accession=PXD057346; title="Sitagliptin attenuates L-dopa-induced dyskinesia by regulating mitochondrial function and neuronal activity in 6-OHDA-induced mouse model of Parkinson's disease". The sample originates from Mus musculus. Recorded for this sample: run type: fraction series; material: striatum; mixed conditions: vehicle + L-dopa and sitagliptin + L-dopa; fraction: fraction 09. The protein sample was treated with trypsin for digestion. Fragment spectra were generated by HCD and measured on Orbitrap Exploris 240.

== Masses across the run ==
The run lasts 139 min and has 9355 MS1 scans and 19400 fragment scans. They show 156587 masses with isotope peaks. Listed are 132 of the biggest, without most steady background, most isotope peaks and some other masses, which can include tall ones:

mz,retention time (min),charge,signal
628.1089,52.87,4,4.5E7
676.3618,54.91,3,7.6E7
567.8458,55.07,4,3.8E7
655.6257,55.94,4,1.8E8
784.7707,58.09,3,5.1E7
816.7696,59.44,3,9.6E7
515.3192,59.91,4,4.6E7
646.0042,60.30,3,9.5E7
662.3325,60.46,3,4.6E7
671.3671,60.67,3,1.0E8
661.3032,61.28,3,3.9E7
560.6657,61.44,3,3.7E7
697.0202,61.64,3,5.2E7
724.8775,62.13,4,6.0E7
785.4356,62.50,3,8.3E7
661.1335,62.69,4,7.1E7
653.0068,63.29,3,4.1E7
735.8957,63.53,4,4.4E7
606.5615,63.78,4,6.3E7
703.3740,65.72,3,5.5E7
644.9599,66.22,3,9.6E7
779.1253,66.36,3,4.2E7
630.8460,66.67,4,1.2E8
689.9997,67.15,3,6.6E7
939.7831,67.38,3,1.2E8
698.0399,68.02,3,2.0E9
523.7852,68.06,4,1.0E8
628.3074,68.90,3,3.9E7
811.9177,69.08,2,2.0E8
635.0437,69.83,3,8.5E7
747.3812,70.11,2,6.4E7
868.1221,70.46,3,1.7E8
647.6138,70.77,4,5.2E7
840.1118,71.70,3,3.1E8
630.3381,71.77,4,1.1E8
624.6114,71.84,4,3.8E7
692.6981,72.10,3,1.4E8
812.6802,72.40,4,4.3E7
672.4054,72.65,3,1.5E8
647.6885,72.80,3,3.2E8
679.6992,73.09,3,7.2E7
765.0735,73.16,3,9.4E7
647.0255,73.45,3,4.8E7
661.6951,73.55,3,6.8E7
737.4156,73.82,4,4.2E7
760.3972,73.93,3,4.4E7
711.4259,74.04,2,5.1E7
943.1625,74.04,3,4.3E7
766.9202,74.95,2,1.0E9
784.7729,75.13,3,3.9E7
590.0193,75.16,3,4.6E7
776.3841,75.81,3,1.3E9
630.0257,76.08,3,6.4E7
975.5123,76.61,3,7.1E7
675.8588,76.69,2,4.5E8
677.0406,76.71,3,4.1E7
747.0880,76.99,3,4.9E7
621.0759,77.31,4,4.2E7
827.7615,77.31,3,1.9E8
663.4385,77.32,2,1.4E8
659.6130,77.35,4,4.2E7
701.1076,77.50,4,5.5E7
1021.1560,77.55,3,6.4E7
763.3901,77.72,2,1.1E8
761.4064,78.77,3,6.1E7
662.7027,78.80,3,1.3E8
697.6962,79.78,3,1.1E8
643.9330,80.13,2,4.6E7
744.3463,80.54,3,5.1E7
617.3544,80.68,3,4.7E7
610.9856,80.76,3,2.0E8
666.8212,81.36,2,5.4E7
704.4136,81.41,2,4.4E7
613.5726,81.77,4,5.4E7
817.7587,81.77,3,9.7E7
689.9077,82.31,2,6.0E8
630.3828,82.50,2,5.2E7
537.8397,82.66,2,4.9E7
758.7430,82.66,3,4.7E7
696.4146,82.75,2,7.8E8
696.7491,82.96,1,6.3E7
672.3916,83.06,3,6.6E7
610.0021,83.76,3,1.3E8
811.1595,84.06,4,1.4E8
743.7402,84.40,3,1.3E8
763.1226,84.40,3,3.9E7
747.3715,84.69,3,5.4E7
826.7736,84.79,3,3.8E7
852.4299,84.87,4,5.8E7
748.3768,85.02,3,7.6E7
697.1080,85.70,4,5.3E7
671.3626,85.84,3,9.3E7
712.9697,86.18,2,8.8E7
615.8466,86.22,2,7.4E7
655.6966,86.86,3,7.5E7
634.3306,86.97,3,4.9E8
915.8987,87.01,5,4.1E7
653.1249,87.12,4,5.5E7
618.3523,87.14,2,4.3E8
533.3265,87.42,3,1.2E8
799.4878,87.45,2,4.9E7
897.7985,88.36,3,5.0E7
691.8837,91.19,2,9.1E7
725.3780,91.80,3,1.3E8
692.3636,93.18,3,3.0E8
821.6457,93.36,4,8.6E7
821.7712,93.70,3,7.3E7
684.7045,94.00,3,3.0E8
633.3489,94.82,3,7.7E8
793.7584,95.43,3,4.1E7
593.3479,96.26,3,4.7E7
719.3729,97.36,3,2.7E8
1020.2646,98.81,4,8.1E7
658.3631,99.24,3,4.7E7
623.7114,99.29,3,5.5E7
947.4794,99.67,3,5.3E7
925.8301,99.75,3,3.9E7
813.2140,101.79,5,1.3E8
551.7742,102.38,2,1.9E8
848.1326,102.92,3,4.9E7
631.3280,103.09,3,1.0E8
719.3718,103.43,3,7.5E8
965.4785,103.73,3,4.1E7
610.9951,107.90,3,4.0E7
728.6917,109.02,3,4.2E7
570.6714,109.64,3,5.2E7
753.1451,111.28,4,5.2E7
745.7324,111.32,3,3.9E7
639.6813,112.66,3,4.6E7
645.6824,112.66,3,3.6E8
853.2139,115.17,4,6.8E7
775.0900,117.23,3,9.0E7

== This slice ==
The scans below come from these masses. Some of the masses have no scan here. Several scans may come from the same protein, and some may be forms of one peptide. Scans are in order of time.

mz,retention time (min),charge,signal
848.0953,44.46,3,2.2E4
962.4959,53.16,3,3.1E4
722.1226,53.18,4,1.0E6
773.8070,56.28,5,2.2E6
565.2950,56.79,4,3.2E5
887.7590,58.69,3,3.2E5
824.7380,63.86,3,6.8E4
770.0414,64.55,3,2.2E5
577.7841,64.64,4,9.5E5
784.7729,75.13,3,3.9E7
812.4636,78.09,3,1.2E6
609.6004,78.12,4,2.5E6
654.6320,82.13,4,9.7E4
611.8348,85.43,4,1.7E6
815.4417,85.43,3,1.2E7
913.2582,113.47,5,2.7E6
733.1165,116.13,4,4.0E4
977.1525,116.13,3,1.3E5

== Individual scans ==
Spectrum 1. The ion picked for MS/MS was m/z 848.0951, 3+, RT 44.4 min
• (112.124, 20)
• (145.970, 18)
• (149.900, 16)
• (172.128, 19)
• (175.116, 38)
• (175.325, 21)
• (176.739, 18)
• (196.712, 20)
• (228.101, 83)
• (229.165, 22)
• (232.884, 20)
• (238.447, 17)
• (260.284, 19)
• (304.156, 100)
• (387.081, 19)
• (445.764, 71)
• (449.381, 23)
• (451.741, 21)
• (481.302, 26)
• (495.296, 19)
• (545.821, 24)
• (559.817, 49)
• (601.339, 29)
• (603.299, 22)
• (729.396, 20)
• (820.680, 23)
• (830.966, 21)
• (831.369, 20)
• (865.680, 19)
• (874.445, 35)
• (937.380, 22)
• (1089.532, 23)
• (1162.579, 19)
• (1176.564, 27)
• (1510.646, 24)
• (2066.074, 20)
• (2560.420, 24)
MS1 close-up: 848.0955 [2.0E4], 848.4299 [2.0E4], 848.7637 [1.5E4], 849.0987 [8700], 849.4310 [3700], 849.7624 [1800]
Best hit: (+229.16)-K(+229.16)TSDVETM(+15.99)SSQSALALDER
Confidence in the match: 0.90
Protein: Microtubule-associated protein 1B (Map1b, P14873)
Assigned peaks: 175.116 (y1) | 304.156 (y2) | 445.764 (b4^2+) | 495.296 (b5^2+) | 559.817 (b6^2+) | 601.339 (b7-H2O^2+) | 603.299 (y5) | 874.445 (y8) | 1089.532 (y10) | 1176.564 (y11)

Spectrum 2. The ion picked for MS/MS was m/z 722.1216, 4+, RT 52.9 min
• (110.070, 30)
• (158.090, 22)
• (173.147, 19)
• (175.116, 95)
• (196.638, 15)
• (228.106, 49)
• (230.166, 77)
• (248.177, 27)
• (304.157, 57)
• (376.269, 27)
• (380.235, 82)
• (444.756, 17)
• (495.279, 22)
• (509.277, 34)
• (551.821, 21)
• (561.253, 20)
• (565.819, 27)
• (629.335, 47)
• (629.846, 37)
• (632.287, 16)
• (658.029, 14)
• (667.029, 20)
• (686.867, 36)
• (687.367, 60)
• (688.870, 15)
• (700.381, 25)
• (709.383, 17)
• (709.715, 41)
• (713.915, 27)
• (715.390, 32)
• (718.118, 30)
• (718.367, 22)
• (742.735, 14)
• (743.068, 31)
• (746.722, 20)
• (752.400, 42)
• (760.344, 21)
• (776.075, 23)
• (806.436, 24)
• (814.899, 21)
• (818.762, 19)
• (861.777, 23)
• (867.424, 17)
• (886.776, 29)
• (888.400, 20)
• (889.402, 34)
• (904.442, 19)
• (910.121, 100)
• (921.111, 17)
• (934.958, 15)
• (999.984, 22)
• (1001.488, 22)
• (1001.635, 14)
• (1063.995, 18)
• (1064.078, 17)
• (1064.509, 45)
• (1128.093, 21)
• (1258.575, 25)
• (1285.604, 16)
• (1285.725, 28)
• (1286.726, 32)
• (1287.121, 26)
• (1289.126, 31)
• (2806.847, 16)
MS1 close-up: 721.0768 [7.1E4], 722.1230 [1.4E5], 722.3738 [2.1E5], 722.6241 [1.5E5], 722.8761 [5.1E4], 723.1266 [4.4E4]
Best hit: (+229.16)-GK(+229.16)DEELQNVREQLQQAQEER
Confidence in the match: 0.99
Protein: GRIP1-associated protein 1 (Gripap1, Q8VD04)
Assigned peaks: 158.090 (y1-NH3) | 175.116 (y1) | 230.166 (intact tag) | 304.157 (y2) | 380.235 (b3^2+) | 444.756 (b4^2+) | 509.277 (b5^2+) | 561.253 (y4) | 565.819 (b6^2+) | 629.846 (b7^2+) | 632.287 (y5) | 686.867 (b8^2+) | 687.367 (b8^2+ isotope) | 709.383 (b14^3+) | 709.715 (b14^3+ isotope) | 760.344 (y6) | 888.400 (y7) | 934.958 (y15^2+) | 1001.488 (y8) | 1063.995 (y17^2+) | 1258.575 (y10)

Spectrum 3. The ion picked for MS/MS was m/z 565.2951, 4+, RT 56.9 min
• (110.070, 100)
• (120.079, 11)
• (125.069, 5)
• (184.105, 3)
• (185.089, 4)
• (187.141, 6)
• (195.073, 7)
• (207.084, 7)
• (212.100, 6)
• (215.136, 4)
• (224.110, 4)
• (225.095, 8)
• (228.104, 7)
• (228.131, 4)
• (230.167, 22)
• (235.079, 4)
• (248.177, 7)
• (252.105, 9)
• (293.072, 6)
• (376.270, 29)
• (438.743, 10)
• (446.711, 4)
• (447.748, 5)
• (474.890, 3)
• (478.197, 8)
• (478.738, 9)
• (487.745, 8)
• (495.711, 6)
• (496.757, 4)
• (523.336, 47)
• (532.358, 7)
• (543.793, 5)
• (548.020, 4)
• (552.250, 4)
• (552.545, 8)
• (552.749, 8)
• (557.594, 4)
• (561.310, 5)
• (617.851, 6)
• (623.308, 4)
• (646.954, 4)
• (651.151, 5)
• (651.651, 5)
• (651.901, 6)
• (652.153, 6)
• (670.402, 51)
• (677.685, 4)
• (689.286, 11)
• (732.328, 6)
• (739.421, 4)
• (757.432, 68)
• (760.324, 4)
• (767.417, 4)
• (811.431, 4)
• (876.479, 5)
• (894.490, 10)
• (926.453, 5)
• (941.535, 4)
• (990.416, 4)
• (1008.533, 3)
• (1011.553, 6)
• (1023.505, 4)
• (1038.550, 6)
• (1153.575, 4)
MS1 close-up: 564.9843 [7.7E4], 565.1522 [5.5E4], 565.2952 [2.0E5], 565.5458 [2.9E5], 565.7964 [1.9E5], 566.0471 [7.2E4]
Best hit: NPDARPNASTLLNHSFFK(+229.16)
Confidence in the match: 0.99
Protein: STE20-related kinase adapter protein alpha (Strada, Q3UUJ4)
Assigned peaks: 110.070 (imm H) | 120.079 (imm F) | 184.105 (a2) | 187.141 (internal-TL-CO) | 195.073 (b2-NH3) | 207.084 (internal-HS-H2O) | 212.100 (b2) | 215.136 (internal-TL) | 224.110 (internal-NH-CO) | 225.095 (internal-HS) | 228.131 (internal-LN) | 230.167 (intact tag) | 252.105 (internal-NH) | 376.270 (y1) | 438.743 (y5-H2O^2+) | 447.748 (y5^2+) | 523.336 (y2) | 561.310 (y7^2+) | 617.851 (y8^2+) | 670.402 (y3) | 739.421 (y4-H2O) | 757.432 (y4) | 876.479 (y5-H2O) | 894.490 (y5) | 1008.533 (y6)

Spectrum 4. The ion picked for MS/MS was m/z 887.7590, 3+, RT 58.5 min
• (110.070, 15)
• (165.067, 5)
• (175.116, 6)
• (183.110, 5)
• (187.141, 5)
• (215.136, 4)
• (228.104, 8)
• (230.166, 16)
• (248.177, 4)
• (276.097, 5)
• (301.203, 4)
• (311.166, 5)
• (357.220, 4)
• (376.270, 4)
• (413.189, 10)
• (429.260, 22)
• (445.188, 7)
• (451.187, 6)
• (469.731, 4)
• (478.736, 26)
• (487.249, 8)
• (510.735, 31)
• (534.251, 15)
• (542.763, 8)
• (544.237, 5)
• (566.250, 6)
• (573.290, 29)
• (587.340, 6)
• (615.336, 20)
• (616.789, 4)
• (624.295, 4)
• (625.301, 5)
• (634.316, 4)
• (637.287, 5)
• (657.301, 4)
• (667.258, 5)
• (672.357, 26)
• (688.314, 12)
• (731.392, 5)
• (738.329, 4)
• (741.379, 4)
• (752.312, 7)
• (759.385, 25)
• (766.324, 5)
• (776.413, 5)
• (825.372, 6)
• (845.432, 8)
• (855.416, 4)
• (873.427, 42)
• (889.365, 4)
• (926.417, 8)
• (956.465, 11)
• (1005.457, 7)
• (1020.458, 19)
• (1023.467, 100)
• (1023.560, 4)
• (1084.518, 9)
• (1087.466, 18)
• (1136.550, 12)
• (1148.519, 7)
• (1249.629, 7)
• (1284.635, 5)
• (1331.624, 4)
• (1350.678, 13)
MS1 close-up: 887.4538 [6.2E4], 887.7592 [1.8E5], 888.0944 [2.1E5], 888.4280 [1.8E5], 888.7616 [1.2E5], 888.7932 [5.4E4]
Best hit: (+229.16)-AQWGSNM(+15.99)QVTLIPTHDSEVM(+15.99)R
Confidence in the match: 0.99
Protein: Microtubule-associated protein 1B (Map1b, P14873)
Assigned peaks: 110.070 (imm H) | 175.116 (y1) | 230.166 (intact tag) | 301.203 (b1) | 357.220 (y3-CH4SO) | 413.189 (y7-CH4SO^2+) | 429.260 (b2) | 445.188 (y7^2+) | 451.187 (internal-PTHD) | 544.237 (y9^2+) | 573.290 (y5-CH4SO) | 587.340 (a3) | 615.336 (b3) | 637.287 (y5) | 667.258 (internal-PTHDSE) | 672.357 (b4) | 688.314 (y6-CH4SO) | 731.392 (a5) | 741.379 (b5-H2O) | 752.312 (y6) | 759.385 (b5) | 825.372 (y7-CH4SO) | 845.432 (a6) | 855.416 (b6-H2O) | 873.427 (b6) | 889.365 (y7) | 926.417 (y8-CH4SO) | 956.465 (b7-CH4SO) | 1020.458 (b7) | 1023.467 (y9-CH4SO) | 1084.518 (b8-CH4SO) | 1087.466 (y9) | 1136.550 (y10-CH4SO) | 1148.519 (b8) | 1249.629 (y11-CH4SO) | 1284.635 (b10-CH4SO) | 1350.678 (y12-CH4SO)

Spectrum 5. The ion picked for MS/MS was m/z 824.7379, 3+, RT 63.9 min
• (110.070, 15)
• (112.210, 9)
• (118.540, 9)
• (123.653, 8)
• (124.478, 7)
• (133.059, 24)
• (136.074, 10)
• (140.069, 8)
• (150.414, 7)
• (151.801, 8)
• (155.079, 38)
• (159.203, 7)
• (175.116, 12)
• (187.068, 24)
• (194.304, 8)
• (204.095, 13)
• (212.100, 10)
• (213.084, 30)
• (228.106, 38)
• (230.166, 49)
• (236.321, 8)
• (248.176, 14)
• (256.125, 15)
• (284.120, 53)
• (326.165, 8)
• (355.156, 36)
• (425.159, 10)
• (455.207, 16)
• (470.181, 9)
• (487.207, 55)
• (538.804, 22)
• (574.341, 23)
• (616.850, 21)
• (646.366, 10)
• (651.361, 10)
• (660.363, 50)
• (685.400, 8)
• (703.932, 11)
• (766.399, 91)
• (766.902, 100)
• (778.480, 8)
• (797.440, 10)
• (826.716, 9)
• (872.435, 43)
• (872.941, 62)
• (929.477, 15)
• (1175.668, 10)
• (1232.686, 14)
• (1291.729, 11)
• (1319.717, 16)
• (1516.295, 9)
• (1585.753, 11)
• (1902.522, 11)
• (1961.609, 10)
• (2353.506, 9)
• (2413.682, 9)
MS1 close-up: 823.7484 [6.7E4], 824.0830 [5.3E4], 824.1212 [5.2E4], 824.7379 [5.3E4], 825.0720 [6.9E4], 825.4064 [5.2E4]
Best hit: (+229.16)-LSK(+229.16)EC(+57.02)VGSPDPDLEPGEAN
Confidence in the match: 0.90
Protein: GRIP1-associated protein 1 (Gripap1, Q8VD04)
Assigned peaks: 133.059 (y1) | 187.068 (y2-NH3) | 204.095 (y2) | 230.166 (intact tag) | 284.120 (internal-EPG) | 326.165 (internal-PDL) | 355.156 (internal-PGEA) | 425.159 (internal-PDPD) | 455.207 (internal-PDLE) | 470.181 (y5-NH3) | 487.207 (y5) | 538.804 (b5^2+) | 616.850 (b7^2+) | 651.361 (b8-H2O^2+) | 660.363 (b8^2+) | 766.399 (b10^2+) | 766.902 (b10^2+ isotope) | 872.435 (b12^2+) | 872.941 (b12^2+ isotope) | 1175.668 (b6) | 1232.686 (b7) | 1291.729 (a8) | 1319.717 (b8)

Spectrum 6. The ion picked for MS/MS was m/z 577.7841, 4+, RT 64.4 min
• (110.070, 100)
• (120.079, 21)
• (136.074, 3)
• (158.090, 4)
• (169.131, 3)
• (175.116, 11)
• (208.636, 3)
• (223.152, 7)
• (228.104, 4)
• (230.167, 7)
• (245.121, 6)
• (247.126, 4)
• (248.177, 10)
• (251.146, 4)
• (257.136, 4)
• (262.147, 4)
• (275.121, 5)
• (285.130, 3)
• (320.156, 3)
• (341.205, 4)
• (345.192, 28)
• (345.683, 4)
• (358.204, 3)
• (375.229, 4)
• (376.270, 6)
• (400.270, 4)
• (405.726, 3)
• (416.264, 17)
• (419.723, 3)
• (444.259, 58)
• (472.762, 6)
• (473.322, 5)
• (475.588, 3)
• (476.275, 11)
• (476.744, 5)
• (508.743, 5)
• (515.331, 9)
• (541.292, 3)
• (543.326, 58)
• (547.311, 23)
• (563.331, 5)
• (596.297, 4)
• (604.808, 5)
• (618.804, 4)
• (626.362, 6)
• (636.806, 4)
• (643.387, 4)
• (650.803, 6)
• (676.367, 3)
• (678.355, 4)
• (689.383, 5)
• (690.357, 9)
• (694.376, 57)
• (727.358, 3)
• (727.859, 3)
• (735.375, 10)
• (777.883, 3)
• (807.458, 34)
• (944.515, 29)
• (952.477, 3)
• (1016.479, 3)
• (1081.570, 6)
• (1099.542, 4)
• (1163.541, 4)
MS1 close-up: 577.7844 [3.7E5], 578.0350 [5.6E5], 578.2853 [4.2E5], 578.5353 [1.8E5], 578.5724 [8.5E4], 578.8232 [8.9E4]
Best hit: (+229.16)-DVVM(+15.99)M(+15.99)ENFHHIFATLSR
Confidence in the match: 0.99
Protein: Exocyst complex component 1 (Exoc1, Q8R3S6)
Assigned peaks: 110.070 (imm H) | 120.079 (imm F) | 158.090 (y1-NH3) | 175.116 (y1) | 223.152 (internal-HI-CO) | 230.167 (intact tag) | 245.121 (y2-NH3) | 247.126 (internal-HH-CO) | 251.146 (internal-HI) | 257.136 (internal-FH-CO) | 262.147 (y2) | 275.121 (internal-HH) | 285.130 (internal-FH) | 320.156 (internal-FAT) | 345.192 (b1) | 358.204 (y3-NH3) | 375.229 (y3) | 416.264 (a2) | 444.259 (b2) | 472.762 (y8^2+) | 476.275 (y4) | 515.331 (a3) | 541.292 (y9^2+) | 543.326 (b3) | 547.311 (y5) | 626.362 (b4-CH4SO) | 676.367 (y6-H2O) | 690.357 (b4) | 694.376 (y6) | 727.358 (y12-H2O^2+) | 727.859 (y12-H2O^2+ isotope) | 807.458 (y7) | 944.515 (y8) | 1016.479 (b7-CH4SO) | 1081.570 (y9) | 1163.541 (b8-CH4SO)

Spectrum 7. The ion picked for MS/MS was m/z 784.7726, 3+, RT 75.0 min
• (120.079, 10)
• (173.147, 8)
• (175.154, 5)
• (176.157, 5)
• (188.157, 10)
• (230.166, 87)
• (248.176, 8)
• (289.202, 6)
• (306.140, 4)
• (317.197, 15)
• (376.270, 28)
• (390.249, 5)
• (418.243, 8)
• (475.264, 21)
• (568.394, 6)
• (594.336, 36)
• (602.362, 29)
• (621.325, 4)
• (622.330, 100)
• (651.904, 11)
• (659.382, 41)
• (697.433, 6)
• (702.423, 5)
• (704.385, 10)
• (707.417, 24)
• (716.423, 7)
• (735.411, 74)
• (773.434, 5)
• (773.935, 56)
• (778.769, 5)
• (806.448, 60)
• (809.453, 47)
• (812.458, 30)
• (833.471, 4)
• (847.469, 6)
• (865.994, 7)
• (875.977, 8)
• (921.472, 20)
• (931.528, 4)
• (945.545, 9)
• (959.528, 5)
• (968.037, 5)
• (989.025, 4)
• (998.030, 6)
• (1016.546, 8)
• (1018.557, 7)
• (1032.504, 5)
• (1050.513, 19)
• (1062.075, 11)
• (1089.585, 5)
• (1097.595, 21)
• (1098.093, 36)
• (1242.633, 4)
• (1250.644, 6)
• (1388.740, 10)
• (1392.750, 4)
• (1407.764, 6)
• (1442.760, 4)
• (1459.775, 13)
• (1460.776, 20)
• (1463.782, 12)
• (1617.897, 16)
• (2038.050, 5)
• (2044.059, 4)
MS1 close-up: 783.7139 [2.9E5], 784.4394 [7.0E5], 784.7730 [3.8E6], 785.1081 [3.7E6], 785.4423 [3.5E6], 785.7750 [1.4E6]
Best hit: (+229.16)-STGFIPIK(+229.16)EDFGPEK(+229.16)
Confidence in the match: 0.99
Protein: Microtubule-associated protein 1B (Map1b, P14873)
Assigned peaks: 120.079 (imm F) | 230.166 (intact tag) | 289.202 (a1) | 306.140 (internal-TGF) | 317.197 (b1) | 376.270 (y1) | 390.249 (a2) | 418.243 (b2) | 475.264 (b3) | 568.394 (internal-PIK(+229.16)) | 594.336 (a4) | 602.362 (y3) | 622.330 (b4) | 651.904 (b8^2+) | 659.382 (y4) | 697.433 (internal-PIK(+229.16)E) | 704.385 (y8^2+) | 707.417 (b9-H2O^2+) | 716.423 (b9^2+) | 735.411 (b5) | 773.935 (b10^2+) | 778.769 (prec-H2O^3+) | 806.448 (y5) | 809.453 (y10^2+) | 812.458 (internal-PIK(+229.16)ED) | 847.469 (b11^2+) | 865.994 (y11^2+) | 875.977 (b12^2+) | 921.472 (y6) | 945.545 (b7) | 959.528 (y13-NH3^2+) | 968.037 (y13^2+) | 989.025 (b14^2+) | 1018.557 (y14^2+) | 1032.504 (y7-H2O) | 1050.513 (y7) | 1407.764 (y8) | 1617.897 (y10)

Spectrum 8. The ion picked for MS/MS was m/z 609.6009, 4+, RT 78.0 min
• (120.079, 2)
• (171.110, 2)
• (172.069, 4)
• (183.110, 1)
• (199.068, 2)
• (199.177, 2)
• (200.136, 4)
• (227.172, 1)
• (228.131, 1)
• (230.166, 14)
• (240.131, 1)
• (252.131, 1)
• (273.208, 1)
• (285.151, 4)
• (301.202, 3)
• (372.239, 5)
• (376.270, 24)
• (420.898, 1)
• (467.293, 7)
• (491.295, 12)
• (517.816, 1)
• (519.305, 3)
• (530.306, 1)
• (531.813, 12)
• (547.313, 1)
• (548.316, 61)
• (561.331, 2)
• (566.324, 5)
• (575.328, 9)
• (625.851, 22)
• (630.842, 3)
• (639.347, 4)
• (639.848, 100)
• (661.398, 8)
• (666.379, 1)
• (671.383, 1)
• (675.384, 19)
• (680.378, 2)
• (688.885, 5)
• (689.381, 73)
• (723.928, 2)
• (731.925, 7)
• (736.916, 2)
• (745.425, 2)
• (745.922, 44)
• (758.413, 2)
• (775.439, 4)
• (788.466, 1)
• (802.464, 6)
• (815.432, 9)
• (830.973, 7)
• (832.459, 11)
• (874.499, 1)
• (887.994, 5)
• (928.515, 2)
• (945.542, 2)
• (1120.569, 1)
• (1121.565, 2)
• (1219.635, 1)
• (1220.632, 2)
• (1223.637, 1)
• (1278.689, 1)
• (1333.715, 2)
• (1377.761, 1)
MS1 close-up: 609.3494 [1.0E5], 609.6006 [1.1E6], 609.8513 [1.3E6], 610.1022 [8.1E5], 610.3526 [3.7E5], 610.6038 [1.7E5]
Best hit: (+229.16)-AAFGK(+229.16)ESEVLIGNLGDK(+229.16)
Confidence in the match: 0.99
Protein: Exocyst complex component 4 (Exoc4, O35382)
Assigned peaks: 120.079 (imm F) | 171.110 (internal-IG) | 172.069 (internal-GN) | 199.177 (internal-LI-CO) | 200.136 (internal-NL-CO) | 227.172 (internal-LI) | 228.131 (internal-NL) | 230.166 (intact tag) | 273.208 (a1) | 285.151 (internal-IGN) | 301.202 (b1) | 372.239 (b2) | 376.270 (y1) | 467.293 (b5^2+) | 491.295 (y2) | 519.305 (b3) | 530.306 (y3-H2O) | 531.813 (b6^2+) | 548.316 (y3) | 566.324 (b7-H2O^2+) | 575.328 (b7^2+) | 630.842 (b8-H2O^2+) | 639.848 (b8^2+) | 661.398 (y4) | 680.378 (b9-H2O^2+) | 689.381 (b9^2+) | 736.916 (b10-H2O^2+) | 745.922 (b10^2+) | 758.413 (y5-NH3) | 775.439 (y5) | 802.464 (b11^2+) | 815.432 (y6-NH3) | 830.973 (b12^2+) | 832.459 (y6) | 887.994 (b13^2+) | 928.515 (y7-NH3) | 945.542 (y7) | 1278.689 (b8) | 1377.761 (b9)

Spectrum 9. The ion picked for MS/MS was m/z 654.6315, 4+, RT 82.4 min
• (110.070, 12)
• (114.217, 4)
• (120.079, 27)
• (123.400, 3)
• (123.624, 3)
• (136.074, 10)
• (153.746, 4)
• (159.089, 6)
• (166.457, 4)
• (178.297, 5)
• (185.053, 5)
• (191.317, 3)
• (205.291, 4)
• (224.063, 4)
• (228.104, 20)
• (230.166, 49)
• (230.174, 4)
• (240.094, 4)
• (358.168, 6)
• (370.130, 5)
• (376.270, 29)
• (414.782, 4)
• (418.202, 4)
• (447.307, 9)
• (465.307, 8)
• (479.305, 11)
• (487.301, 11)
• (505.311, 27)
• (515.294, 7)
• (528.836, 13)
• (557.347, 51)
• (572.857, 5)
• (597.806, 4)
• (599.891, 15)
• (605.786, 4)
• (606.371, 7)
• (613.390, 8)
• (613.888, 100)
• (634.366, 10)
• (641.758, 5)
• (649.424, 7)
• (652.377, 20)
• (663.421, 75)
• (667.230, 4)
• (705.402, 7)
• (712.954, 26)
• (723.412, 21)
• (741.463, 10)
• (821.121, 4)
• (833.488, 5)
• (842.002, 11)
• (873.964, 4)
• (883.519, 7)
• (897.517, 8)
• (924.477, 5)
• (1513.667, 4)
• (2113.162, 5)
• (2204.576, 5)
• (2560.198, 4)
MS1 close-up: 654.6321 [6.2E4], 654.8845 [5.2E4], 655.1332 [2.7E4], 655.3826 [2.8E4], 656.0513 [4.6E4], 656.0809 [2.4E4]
Best hit: unidentified

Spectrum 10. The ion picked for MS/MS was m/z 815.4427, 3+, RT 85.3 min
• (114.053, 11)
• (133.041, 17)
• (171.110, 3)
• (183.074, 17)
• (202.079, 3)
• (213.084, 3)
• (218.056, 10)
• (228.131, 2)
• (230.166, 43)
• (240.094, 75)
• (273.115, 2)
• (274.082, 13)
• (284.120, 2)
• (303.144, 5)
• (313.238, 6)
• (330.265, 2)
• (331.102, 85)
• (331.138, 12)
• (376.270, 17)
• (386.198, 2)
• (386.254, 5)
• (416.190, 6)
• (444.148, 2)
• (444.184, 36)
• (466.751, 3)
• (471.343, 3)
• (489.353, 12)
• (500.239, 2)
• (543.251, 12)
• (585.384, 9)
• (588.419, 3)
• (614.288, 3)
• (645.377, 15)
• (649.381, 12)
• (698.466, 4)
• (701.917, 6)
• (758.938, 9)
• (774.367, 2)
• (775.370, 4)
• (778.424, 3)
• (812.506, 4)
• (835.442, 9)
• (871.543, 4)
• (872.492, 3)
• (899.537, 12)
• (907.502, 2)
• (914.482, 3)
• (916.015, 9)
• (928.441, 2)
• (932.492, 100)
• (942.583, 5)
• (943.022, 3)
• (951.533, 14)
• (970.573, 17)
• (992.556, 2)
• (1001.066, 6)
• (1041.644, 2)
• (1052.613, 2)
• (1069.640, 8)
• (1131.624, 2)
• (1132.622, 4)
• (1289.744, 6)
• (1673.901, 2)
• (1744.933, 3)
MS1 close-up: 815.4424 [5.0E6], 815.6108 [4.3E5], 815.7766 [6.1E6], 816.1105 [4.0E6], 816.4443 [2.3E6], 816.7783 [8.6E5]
Best hit: (+42.01)-AC(+57.02)GLVASNLNLK(+229.16)PGEC(+57.02)LK(+229.16)
Confidence in the match: 0.99
Protein: Galectin-1 (Lgals1, P16045)
Assigned peaks: 114.053 (b1) | 133.041 (imm C(cam)) | 171.110 (internal-GL) | 202.079 (internal-SN) | 218.056 (internal-C(+57.02)G) | 228.131 (internal-NL) | 230.166 (intact tag) | 273.115 (internal-ASN) | 274.082 (b2) | 284.120 (internal-PGE) | 331.102 (b3) | 331.138 (internal-C(+57.02)GL) | 376.270 (y1) | 386.198 (internal-ASNL) | 416.190 (a4) | 444.148 (internal-PGEC(+57.02)) | 444.184 (b4) | 466.751 (y6^2+) | 471.343 (y2-H2O) | 489.353 (y2) | 543.251 (b5) | 585.384 (internal-NLK(+229.16)) | 614.288 (b6) | 645.377 (y7^2+) | 649.381 (y3) | 698.466 (internal-LNLK(+229.16)) | 701.917 (y8^2+) | 758.938 (y9^2+) | 778.424 (y4) | 835.442 (y5) | 872.492 (y11^2+) | 907.502 (y12-NH3^2+) | 914.482 (y6-H2O) | 916.015 (y12^2+) | 928.441 (b9) | 932.492 (y6) | 943.022 (y13-NH3^2+) | 951.533 (y13^2+) | 992.556 (y14-NH3^2+) | 1001.066 (y14^2+) | 1289.744 (y7)

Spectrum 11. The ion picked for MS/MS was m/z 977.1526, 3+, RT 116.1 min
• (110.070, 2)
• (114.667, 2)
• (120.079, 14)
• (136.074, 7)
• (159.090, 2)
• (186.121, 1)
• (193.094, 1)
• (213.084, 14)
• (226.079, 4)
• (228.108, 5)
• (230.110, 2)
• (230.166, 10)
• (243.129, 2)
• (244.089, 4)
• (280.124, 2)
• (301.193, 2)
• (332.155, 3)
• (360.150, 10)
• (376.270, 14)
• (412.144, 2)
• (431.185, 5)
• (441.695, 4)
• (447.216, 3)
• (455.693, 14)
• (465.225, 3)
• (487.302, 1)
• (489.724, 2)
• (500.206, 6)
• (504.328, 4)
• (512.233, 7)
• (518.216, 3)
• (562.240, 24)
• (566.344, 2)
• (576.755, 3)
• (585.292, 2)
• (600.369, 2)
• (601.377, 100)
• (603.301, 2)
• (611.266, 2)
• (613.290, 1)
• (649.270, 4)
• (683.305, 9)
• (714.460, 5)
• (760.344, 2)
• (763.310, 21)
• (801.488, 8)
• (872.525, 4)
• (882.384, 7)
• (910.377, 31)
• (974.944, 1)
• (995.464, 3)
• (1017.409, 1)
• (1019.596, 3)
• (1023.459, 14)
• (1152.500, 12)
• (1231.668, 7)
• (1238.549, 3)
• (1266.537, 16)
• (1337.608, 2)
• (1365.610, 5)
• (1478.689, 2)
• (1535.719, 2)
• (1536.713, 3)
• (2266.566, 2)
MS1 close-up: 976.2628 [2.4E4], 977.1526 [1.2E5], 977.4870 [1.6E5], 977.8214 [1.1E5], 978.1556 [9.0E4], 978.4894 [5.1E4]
Best hit: (+229.16)-GC(+57.02)DSNFIENVLGYPDFASIPQK(+229.16)
Confidence in the match: 0.99
Protein: SEC24 homolog B, COPII coat complex component (Sec24b, Q80ZX0)
Assigned peaks: 120.079 (imm F) | 136.074 (imm Y) | 213.084 (internal-PD) | 226.079 (internal-EN-H2O) | 230.166 (intact tag) | 243.129 (internal-IE) | 244.089 (internal-EN) | 301.193 (y3^2+) | 360.150 (internal-PDF) | 376.270 (y1) | 431.185 (internal-PDFA) | 447.216 (b2) | 487.302 (y2-NH3) | 504.328 (y2) | 518.216 (internal-PDFAS) | 562.240 (b3) | 601.377 (y3) | 649.270 (b4) | 714.460 (y4) | 763.310 (b5) | 801.488 (y5) | 872.525 (y6) | 882.384 (a6) | 910.377 (b6) | 995.464 (a7) | 1019.596 (y7) | 1023.459 (b7) | 1152.500 (b8) | 1231.668 (y9) | 1238.549 (a9) | 1266.537 (b9) | 1337.608 (a10) | 1365.610 (b10) | 1478.689 (b11) | 1535.719 (b12) | 1536.713 (b12 isotope)

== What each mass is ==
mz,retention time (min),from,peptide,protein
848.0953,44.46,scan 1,(+229.16)-K(+229.16)TSDVETM(+15.99)SSQSALALDER,Map1b
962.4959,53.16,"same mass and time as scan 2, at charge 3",(+229.16)-GK(+229.16)DEELQNVREQLQQAQEER,Gripap1
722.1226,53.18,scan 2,(+229.16)-GK(+229.16)DEELQNVREQLQQAQEER,Gripap1
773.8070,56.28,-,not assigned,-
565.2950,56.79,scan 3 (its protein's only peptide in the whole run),NPDARPNASTLLNHSFFK(+229.16),Strada (rests on one peptide)
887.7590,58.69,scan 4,(+229.16)-AQWGSNM(+15.99)QVTLIPTHDSEVM(+15.99)R,Map1b
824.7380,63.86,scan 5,(+229.16)-LSK(+229.16)EC(+57.02)VGSPDPDLEPGEAN,Gripap1
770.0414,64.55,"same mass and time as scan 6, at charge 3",(+229.16)-DVVM(+15.99)M(+15.99)ENFHHIFATLSR,Exoc1
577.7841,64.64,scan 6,(+229.16)-DVVM(+15.99)M(+15.99)ENFHHIFATLSR,Exoc1
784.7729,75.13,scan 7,(+229.16)-STGFIPIK(+229.16)EDFGPEK(+229.16),Map1b
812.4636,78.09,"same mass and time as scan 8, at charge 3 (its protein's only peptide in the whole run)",(+229.16)-AAFGK(+229.16)ESEVLIGNLGDK(+229.16),Exoc4 (rests on one peptide)
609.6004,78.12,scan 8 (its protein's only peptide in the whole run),(+229.16)-AAFGK(+229.16)ESEVLIGNLGDK(+229.16),Exoc4 (rests on one peptide)
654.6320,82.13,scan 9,not assigned,-
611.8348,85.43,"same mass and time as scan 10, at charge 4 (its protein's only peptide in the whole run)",(+42.01)-AC(+57.02)GLVASNLNLK(+229.16)PGEC(+57.02)LK(+229.16),Lgals1 (rests on one peptide)
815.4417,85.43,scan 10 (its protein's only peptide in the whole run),(+42.01)-AC(+57.02)GLVASNLNLK(+229.16)PGEC(+57.02)LK(+229.16),Lgals1 (rests on one peptide)
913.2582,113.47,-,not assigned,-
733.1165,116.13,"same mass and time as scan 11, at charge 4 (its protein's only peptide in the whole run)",(+229.16)-GC(+57.02)DSNFIENVLGYPDFASIPQK(+229.16),Sec24b (rests on one peptide)
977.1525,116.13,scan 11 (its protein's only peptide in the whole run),(+229.16)-GC(+57.02)DSNFIENVLGYPDFASIPQK(+229.16),Sec24b (rests on one peptide)

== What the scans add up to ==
- Scans 1, 4 and 7: 3 peptides of Microtubule-associated protein 1B (Map1b, P14873). These scans cover residues 1457-1490 and 2406-2426 of its 2464 residues.
- Scans 2 and 5: 2 peptides of GRIP1-associated protein 1 (Gripap1, Q8VD04). These scans cover residues 525-544 and 788-806 of its 806 residues.